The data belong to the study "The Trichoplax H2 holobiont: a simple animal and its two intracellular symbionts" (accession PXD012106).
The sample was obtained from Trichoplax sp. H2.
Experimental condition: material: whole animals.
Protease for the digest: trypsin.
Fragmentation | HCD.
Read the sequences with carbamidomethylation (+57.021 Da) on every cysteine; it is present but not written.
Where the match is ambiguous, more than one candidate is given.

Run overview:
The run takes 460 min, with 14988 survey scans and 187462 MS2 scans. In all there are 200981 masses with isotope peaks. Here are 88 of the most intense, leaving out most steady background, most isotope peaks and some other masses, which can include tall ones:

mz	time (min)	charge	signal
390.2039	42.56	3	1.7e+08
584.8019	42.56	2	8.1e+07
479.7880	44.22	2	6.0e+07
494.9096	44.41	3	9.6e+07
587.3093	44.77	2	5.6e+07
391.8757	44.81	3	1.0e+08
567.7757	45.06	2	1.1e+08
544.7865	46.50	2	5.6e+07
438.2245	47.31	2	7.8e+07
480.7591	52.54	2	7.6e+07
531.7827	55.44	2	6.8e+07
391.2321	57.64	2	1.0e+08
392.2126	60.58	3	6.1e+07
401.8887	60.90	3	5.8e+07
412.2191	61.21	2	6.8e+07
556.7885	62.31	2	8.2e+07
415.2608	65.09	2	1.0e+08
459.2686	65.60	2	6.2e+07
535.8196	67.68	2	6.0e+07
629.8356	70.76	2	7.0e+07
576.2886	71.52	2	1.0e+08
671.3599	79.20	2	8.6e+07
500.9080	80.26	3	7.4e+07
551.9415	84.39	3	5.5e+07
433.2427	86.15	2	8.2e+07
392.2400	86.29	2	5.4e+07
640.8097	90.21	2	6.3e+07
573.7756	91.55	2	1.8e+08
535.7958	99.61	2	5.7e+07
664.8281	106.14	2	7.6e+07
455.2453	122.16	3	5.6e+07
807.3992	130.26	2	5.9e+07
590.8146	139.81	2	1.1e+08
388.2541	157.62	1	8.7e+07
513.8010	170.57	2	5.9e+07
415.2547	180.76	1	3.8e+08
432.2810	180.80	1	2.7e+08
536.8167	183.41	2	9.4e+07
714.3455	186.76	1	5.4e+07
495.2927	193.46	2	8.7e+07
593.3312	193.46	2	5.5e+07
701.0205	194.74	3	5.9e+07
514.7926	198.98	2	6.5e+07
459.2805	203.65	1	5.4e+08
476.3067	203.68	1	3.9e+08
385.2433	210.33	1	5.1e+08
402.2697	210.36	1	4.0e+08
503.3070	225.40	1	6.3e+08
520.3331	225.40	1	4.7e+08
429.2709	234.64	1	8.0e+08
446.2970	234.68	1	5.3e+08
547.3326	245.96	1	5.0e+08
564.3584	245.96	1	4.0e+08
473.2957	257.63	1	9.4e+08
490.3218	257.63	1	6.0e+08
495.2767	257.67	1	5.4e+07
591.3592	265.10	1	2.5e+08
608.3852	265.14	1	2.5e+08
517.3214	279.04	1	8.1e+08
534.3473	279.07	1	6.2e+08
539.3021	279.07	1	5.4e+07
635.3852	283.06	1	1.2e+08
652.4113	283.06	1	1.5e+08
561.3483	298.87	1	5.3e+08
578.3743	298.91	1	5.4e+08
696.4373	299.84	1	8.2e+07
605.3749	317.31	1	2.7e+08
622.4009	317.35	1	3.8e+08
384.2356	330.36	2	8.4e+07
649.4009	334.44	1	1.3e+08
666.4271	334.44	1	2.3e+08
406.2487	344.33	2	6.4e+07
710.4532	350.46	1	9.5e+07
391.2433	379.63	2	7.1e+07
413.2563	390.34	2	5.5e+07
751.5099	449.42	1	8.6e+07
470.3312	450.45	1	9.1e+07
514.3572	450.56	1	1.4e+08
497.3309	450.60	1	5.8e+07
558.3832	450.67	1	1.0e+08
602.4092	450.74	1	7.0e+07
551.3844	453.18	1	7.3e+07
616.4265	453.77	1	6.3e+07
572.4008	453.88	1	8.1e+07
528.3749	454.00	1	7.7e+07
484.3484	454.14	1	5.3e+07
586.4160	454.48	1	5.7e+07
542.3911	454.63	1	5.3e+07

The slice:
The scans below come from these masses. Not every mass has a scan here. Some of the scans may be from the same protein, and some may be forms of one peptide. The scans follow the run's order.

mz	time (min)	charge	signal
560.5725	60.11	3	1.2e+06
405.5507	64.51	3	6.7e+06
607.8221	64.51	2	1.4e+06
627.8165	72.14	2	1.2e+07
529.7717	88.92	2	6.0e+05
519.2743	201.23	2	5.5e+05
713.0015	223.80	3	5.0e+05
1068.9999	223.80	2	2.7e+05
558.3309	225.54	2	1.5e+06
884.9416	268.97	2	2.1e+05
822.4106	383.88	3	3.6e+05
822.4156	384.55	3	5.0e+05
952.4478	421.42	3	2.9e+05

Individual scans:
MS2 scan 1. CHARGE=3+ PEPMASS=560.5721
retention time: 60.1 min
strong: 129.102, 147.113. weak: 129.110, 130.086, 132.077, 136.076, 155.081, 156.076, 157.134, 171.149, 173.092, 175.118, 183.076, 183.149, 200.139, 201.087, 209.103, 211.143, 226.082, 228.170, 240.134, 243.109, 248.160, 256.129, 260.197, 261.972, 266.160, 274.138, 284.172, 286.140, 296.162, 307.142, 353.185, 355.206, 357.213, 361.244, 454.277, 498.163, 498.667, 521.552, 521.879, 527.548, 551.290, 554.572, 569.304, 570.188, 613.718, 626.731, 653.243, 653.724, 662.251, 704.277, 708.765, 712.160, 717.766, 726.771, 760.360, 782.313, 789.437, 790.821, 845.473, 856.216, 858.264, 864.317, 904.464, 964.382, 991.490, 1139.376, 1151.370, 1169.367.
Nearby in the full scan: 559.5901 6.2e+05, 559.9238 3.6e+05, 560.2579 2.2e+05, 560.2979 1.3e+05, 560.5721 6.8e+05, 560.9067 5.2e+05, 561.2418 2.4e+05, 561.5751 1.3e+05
Ranked matches: none found

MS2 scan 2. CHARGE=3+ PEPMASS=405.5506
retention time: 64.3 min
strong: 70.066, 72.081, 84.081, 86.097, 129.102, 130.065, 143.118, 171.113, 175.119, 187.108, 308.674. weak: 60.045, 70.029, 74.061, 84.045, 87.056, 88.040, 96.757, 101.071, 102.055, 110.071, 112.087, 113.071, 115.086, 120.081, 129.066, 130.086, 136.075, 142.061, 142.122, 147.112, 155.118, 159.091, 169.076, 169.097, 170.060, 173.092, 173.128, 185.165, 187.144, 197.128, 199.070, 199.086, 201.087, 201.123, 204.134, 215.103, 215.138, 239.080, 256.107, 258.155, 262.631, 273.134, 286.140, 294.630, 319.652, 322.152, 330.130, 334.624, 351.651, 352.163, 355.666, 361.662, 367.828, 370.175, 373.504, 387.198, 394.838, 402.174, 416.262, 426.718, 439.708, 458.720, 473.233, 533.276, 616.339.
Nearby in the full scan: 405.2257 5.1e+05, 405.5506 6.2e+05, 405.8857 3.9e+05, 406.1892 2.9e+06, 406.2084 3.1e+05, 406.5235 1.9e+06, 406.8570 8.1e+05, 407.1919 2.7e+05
Ranked matches:
1. VAVDVDPESKR [90%]
Fragment assignments:
| m/z | ion |
|---|---|
| 72.08 | Imm-V |
| 143.12 | a2 |
| 84.08 | Imm-K-NH3 |
| 70.07 | Imm-P |
| 171.11 | b2 |
| 308.67 | y5 2+ |
| 175.12 | y1 |
| 88.04 | Imm-D |
| 84.05 | Imm-E-H2O |
| 102.06 | Imm-E |
| 616.34 | y5 |
| 60.05 | Imm-S |
| 286.14 | internal-AVD |
| 330.13 | internal-DVD |
| 473.23 | y8 2+ |
| 112.09 | Imm-R-NH3 |

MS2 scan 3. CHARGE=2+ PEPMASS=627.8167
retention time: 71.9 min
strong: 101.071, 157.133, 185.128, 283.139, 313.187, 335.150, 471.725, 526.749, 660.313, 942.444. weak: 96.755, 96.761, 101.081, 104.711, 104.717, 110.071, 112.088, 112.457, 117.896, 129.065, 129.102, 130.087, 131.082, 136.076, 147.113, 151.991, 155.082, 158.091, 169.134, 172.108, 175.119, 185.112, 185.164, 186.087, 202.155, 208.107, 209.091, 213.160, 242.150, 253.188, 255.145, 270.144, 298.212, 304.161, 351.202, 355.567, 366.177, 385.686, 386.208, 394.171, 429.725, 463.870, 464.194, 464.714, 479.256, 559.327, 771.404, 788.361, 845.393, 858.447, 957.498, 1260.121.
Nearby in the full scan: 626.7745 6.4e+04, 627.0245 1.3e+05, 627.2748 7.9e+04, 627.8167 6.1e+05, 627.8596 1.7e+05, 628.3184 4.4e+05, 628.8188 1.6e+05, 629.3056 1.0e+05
Ranked matches:
1. ALQPGQPVECR [99%]
Fragment assignments:
| m/z | ion |
|---|---|
| 101.07 | Imm-Q |
| 942.44 | y8 |
| 157.13 | a2 |
| 185.13 | b2 |
| 660.31 | y5 |
| 283.14 | internal-QPG |
| 471.73 | y8 2+ |
| 313.19 | b3 |
| 526.75 | y9-H2O 2+ |
| 335.15 | y2 |
| 845.39 | y7 |
| 175.12 | y1 |
| 186.09 | internal-GQ |
| 464.19 | y3 |
| 242.15 | internal-LQ |
| 385.69 | y6-H2O 2+ |
| 155.08 | internal-PG |
| 158.09 | y1-NH3 |
| 112.09 | Imm-R-NH3 |

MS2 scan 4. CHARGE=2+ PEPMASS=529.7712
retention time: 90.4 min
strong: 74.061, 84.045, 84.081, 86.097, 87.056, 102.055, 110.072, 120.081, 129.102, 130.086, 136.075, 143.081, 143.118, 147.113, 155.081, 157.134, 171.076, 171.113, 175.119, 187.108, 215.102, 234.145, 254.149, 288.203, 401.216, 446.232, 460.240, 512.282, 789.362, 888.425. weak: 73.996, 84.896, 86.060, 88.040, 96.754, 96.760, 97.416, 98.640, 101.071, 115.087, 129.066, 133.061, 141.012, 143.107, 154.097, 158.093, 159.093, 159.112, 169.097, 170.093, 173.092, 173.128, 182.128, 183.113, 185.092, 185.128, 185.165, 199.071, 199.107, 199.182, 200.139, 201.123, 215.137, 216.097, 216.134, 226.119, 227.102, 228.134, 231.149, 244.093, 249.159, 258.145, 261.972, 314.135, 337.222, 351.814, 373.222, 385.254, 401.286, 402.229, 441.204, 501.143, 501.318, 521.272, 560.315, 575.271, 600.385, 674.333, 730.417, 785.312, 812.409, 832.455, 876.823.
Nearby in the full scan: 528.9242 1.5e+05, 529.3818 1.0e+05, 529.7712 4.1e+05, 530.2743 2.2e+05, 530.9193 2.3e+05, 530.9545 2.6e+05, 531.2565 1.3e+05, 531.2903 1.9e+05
Ranked matches:
1. VAVDVDPESK [99%]
Fragment assignments:
| m/z | ion |
|---|---|
| 84.08 | Imm-K-NH3 |
| 129.10 | y1-H2O |
| 143.12 | a2 |
| 171.11 | b2 |
| 460.24 | y4 |
| 234.15 | y2 |
| 789.36 | y7 |
| 147.11 | y1 |
| 888.43 | y8 |
| 84.05 | Imm-E-H2O |
| 102.06 | Imm-E |
| 130.09 | y1-NH3 |
| 674.33 | y6 |
| 216.13 | y2-H2O |
| 575.27 | y5 |
| 314.14 | internal-PES |
| 88.04 | Imm-D |

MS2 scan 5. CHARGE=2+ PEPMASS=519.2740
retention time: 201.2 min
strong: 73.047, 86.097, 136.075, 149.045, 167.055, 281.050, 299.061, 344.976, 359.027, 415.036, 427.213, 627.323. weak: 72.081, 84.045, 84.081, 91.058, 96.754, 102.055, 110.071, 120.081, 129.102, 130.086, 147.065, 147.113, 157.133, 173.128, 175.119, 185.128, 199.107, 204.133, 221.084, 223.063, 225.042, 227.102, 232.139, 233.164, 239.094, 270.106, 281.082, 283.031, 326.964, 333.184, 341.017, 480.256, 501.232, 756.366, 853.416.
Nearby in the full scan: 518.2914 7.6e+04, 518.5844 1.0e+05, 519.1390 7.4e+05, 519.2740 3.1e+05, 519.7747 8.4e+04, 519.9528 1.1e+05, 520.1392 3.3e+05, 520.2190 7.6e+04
Ranked matches:
1. ALPEFFTGR [99%]
Fragment assignments:
| m/z | ion |
|---|---|
| 86.10 | Imm-L/I |
| 627.32 | y5 |
| 427.21 | y7 2+ |
| 157.13 | a2 |
| 120.08 | Imm-F |
| 756.37 | y6 |
| 853.42 | y7 |
| 175.12 | y1 |
| 480.26 | y4 |
| 185.13 | b2 |
| 333.18 | y3 |
| 84.05 | Imm-E-H2O |
| 102.06 | Imm-E |
| 232.14 | y2 |

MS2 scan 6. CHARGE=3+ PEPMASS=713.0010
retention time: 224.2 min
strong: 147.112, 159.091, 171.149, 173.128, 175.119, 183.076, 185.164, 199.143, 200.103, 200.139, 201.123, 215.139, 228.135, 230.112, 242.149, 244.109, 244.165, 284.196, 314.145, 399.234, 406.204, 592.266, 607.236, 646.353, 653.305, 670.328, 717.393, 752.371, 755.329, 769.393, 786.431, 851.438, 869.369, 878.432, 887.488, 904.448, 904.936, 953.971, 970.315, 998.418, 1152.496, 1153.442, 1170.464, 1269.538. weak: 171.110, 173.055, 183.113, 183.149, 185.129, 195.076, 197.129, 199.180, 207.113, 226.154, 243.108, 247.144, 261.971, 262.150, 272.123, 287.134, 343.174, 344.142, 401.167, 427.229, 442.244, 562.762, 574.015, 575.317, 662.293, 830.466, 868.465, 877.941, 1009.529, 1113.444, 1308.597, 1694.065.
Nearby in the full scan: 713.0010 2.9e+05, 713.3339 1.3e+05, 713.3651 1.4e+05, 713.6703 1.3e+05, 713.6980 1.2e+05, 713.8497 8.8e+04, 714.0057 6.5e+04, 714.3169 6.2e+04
Ranked matches:
1. AQNIGWVVVGDENYGEGSSR [99%]
Fragment assignments:
| m/z | ion |
|---|---|
| 592.27 | y6 |
| 1170.46 | y11 |
| 200.10 | b2 |
| 406.20 | y4 |
| 175.12 | y1 |
| 1269.54 | y12 |
| 769.39 | b7 |
| 314.15 | b3 |
| 755.33 | y7 |
| 159.09 | Imm-W |
| 869.37 | y8 |
| 670.33 | b6 |
| 998.42 | y9 |
| 851.44 | b8-NH3 |
| 653.31 | b6-NH3 |
| 1153.44 | y11-NH3 |
| 399.23 | a4 |
| 183.08 | b2-NH3 |
| 752.37 | b7-NH3 |
| 272.12 | internal-VGD |
| 1113.44 | y10 |
| 427.23 | b4 |
| 868.47 | b8 |
| 401.17 | internal-VGDE |
| 343.17 | internal-GWV |
| 262.15 | y2 |
| 442.24 | internal-GWVV |
Likely co-fragmented peptide: LSDTTEKDDFVGIAASPFPK [z=3] - y1 147.11, b2 201.12, y2 244.17, y5 575.32, y6 646.35, y7 717.39, b10 1152.50, b12 1308.60

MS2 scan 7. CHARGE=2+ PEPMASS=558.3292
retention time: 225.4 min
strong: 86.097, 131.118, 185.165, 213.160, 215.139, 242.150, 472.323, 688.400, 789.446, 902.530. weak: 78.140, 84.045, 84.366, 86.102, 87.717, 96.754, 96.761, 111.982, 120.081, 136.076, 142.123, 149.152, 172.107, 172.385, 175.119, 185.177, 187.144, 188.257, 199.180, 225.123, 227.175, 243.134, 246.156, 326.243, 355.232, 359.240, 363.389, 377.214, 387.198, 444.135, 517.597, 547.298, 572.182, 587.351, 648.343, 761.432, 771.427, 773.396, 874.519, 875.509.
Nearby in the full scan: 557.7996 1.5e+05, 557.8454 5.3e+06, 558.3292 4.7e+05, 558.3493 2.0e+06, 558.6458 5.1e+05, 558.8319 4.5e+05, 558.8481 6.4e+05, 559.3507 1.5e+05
Ranked matches:
1. LQLLTPFQR [90%]
Fragment assignments:
| m/z | ion |
|---|---|
| 86.10 | Imm-L/I |
| 242.15 | b2 |
| 874.52 | y7 |
| 648.34 | y5 |
| 175.12 | y1 |
| 547.30 | y4 |
| 225.12 | b2-NH3 |
| 761.43 | y6 |
| 120.08 | Imm-F |
| 355.23 | b3 |
| 84.05 | Imm-Q-NH3 |
Likely co-fragmented peptide: VLITTDLLAR [z=2] - b2 213.16, y2 246.16, b3 326.24, y3 359.24, y4 472.32, y5 587.35, y6 688.40, y7 789.45, y8 902.53

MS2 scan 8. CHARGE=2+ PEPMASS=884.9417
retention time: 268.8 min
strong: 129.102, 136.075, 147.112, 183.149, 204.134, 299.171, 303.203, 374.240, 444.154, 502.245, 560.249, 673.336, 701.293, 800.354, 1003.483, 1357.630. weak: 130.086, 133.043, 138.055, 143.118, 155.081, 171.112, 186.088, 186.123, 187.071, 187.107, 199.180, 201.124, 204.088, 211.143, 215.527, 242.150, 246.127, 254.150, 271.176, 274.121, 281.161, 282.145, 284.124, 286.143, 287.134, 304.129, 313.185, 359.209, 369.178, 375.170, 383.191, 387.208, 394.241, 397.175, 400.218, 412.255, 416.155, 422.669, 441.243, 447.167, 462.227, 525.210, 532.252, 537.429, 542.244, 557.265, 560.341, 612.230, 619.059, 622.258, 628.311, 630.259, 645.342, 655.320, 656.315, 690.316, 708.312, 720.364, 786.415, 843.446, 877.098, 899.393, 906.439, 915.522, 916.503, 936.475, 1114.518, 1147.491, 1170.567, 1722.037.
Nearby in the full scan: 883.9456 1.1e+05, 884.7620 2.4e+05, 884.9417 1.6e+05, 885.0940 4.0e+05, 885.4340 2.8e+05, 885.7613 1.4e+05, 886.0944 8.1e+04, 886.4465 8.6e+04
Ranked matches:
1. QGLLPLTFANSSDYDK [75%]
Fragment assignments:
| m/z | ion |
|---|---|
| 299.17 | b3 |
| 1357.63 | y12 |
| 136.08 | Imm-Y |
| 147.11 | y1 |
| 129.10 | y1-H2O |
| 130.09 | y1-NH3 |
| 186.09 | b2 |
| 281.16 | b3-H2O |
| 271.18 | a3 |
| 1147.49 | y10 |
| 412.26 | b4 |
| 394.24 | b4-H2O |
| 282.15 | b3-NH3 |

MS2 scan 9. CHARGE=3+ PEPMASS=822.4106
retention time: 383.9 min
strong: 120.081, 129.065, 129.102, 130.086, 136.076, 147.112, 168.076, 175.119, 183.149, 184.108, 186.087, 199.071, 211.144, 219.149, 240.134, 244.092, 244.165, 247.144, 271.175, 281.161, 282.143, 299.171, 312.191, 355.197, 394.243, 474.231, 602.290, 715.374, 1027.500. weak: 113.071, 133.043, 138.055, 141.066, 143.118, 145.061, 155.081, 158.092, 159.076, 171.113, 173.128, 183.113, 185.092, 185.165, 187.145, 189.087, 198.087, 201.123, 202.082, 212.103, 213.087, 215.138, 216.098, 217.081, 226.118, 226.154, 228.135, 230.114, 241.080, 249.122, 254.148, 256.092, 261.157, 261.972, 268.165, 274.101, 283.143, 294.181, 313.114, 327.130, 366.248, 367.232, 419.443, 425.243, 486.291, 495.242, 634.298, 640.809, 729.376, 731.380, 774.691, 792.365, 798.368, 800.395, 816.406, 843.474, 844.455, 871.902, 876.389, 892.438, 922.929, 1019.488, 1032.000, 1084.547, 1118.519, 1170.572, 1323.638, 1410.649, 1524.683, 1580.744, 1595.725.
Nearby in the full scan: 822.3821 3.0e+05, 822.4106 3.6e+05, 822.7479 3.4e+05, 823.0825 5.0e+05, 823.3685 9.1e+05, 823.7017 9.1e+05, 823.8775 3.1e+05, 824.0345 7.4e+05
Ranked matches:
1. QGLLPLTFANSSDYDKIQPSDR [90%]
Fragment assignments:
| m/z | ion |
|---|---|
| 299.17 | b3 |
| 120.08 | Imm-F |
| 474.23 | y4 |
| 136.08 | Imm-Y |
| 175.12 | y1 |
| 186.09 | b2 |
| 602.29 | y5 |
| 183.15 | internal-LP-CO |
| 282.14 | b3-NH3 |
| 281.16 | b3-H2O |
| 211.14 | internal-LP |
| 312.19 | internal-PLT |
| 394.24 | b4-H2O |
| 271.18 | a3 |
| 168.08 | b2-H2O |
| 1027.50 | y18 2+ |
| 715.37 | y6 |
| 215.14 | internal-LT |
| 1524.68 | y13 |
| 185.09 | internal-PS |
| 798.37 | y14 2+ |
| 843.47 | y7 |
| 294.18 | internal-PLT-H2O |
| 1410.65 | y12 |
| 871.90 | y15 2+ |
| 171.11 | internal-GL |
| 143.12 | internal-GL-CO |
| 226.12 | internal-QP |
| 187.15 | internal-LT-CO |
| 816.41 | p-H2O 3+ |
| 202.08 | internal-NS |
| 1595.73 | y14 |
| 249.12 | internal-TF |
| 158.09 | a2 |

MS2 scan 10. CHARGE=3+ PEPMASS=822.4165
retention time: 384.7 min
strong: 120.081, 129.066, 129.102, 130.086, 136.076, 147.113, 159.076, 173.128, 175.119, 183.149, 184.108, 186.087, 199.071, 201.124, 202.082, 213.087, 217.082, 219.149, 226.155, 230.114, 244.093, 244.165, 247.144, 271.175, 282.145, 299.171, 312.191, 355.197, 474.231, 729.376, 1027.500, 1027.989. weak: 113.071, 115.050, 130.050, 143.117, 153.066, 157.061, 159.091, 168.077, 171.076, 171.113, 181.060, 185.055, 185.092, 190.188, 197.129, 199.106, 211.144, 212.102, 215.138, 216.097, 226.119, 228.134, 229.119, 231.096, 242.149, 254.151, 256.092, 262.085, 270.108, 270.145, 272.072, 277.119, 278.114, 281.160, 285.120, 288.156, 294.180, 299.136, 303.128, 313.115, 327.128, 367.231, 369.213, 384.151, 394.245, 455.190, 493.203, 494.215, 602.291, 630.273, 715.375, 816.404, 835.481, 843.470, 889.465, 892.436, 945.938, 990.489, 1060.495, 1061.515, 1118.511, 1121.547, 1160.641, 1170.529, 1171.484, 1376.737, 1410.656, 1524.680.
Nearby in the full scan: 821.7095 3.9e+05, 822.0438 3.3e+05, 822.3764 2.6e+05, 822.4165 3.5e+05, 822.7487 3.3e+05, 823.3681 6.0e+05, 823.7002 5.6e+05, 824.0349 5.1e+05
The same precursor as scan 9. Shared peaks include that scan's y1, y4, y5, y6, y7, y12, y13 and y18 2+.
Ranked matches:
1. QGLLPLTFANSSDYDKIQPSDR [99%]
Fragment assignments:
| m/z | ion |
|---|---|
| 299.17 | b3 |
| 120.08 | Imm-F |
| 474.23 | y4 |
| 136.08 | Imm-Y |
| 175.12 | y1 |
| 186.09 | b2 |
| 282.15 | b3-NH3 |
| 1027.50 | y18 2+ |
| 312.19 | internal-PLT |
| 271.18 | a3 |
| 715.38 | y6 |
| 281.16 | b3-H2O |
| 394.25 | b4-H2O |
| 602.29 | y5 |
| 843.47 | y7 |
| 168.08 | b2-H2O |
| 1524.68 | y13 |
| 1410.66 | y12 |
| 816.40 | p-H2O 3+ |
| 1121.55 | y9 |
| 294.18 | internal-PLT-H2O |

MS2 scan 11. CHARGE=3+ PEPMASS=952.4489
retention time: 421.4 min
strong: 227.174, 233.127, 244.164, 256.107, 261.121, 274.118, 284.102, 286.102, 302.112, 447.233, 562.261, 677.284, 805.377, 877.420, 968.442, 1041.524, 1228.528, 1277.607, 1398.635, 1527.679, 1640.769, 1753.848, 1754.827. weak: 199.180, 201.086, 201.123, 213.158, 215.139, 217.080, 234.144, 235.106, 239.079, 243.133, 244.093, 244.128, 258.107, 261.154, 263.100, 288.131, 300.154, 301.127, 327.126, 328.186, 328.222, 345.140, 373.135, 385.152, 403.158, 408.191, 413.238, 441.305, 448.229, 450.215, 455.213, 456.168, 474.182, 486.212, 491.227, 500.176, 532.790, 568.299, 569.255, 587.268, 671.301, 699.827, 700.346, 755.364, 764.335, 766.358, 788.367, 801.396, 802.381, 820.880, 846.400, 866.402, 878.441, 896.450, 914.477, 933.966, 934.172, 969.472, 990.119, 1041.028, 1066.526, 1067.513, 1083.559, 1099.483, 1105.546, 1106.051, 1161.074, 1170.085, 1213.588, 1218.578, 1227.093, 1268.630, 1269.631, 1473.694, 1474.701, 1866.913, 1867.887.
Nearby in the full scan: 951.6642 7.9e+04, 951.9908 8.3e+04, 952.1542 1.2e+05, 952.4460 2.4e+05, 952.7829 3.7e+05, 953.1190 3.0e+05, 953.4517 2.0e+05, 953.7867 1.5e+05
Ranked matches:
1. DWTDQETLLLLEGLEMYKDDWNK [99%]
Fragment assignments:
| m/z | ion |
|---|---|
| 274.12 | a2 |
| 302.11 | b2 |
| 284.10 | b2-H2O |
| 1527.68 | y12 |
| 1640.77 | y13 |
| 1398.64 | y11 |
| 1041.52 | y17 2+ 13C |
| 227.17 | internal-LL |
| 447.23 | y3 |
| 1228.53 | y9 |
| 1753.85 | y14 |
| 805.38 | y6 |
| 877.42 | y14 2+ |
| 1277.61 | y21 2+ |
| 968.44 | y7 |
| 562.26 | y4 |
| 677.28 | y5 |
| 933.97 | y15 2+ |
| 261.15 | y2 |
| 1041.03 | y17 2+ |
| 1227.09 | y20 2+ |
| 820.88 | y13 2+ |
| 199.18 | internal-LL-CO |
| 1106.05 | y18 2+ 13C |
| 1099.48 | y8 |
| 215.14 | internal-TL |
| 328.22 | internal-TLL |
| 258.11 | internal-QE |
| 327.13 | internal-TDQ-H2O |
| 1161.07 | y19-NH3 2+ |
| 217.08 | internal-TD |
| 300.15 | internal-LEG |
| 474.18 | internal-TDQE |
| 1105.55 | y18 2+ |
| 764.34 | y12 2+ |
| 243.13 | internal-LE |
| 373.14 | internal-DQE |
| 441.31 | internal-TLLL |
| 1218.58 | y20-NH3 2+ |
| 1866.91 | y15 |
| 500.18 | b4-H2O |
| 385.15 | b3-H2O |
| 403.16 | b3 |
| 1268.63 | y21-H2O 2+ |
| 699.83 | y11 2+ |
| 244.09 | internal-DQ |
| 671.30 | y10 2+ |
| 301.13 | internal-WN |
| 413.24 | internal-LLEG |
| 788.37 | y6-NH3 |
| 244.13 | y2-NH3 |
| 345.14 | internal-TDQ |
| 288.13 | internal-WT |

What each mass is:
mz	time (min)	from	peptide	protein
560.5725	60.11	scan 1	unassigned	-
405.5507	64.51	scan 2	VAVDVDPESKR	Aconitate hydratase, mitochondrial (B3RMW1)
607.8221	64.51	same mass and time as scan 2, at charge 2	VAVDVDPESKR	Aconitate hydratase, mitochondrial (B3RMW1)
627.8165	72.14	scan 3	ALQPGQPVECR	Aconitate hydratase, mitochondrial (B3RMW1)
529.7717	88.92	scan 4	VAVDVDPESK	Aconitate hydratase, mitochondrial (B3RMW1)
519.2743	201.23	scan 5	ALPEFFTGR	SWI/SNF complex subunit SMARCC2 (B3S8N4)
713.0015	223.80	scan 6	AQNIGWVVVGDENYGEGSSR	Aconitate hydratase, mitochondrial (B3RMW1)
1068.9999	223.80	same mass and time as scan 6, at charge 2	AQNIGWVVVGDENYGEGSSR	Aconitate hydratase, mitochondrial (B3RMW1)
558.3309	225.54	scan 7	LQLLTPFQR	Aconitate hydratase, mitochondrial (B3RMW1)
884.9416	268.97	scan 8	QGLLPLTFANSSDYDK (uncertain)	Aconitate hydratase, mitochondrial (B3RMW1), if the peptide is right
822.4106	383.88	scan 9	QGLLPLTFANSSDYDKIQPSDR	Aconitate hydratase, mitochondrial (B3RMW1)
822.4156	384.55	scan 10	QGLLPLTFANSSDYDKIQPSDR	Aconitate hydratase, mitochondrial (B3RMW1)
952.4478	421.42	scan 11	DWTDQETLLLLEGLEMYKDDWNK	SWI/SNF complex subunit SMARCC2 (B3S8N4)

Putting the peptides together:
- Scans 2, 3, 4, 6, 7, 9 and 10: 6 peptides of Aconitate hydratase, mitochondrial (TRIADDRAFT_35443, B3RMW1, Trichoplax adhaerens). These scans cover residues 521-540, 619-638, 669-690 and 698-708 of its 746 residues. Scan 8 may belong here too.
- Scans 5 and 11: 2 peptides of SWI/SNF complex subunit SMARCC2 (TRIADDRAFT_31063, B3S8N4, Trichoplax adhaerens). These scans cover residues 414-422 and 571-593 of its 675 residues.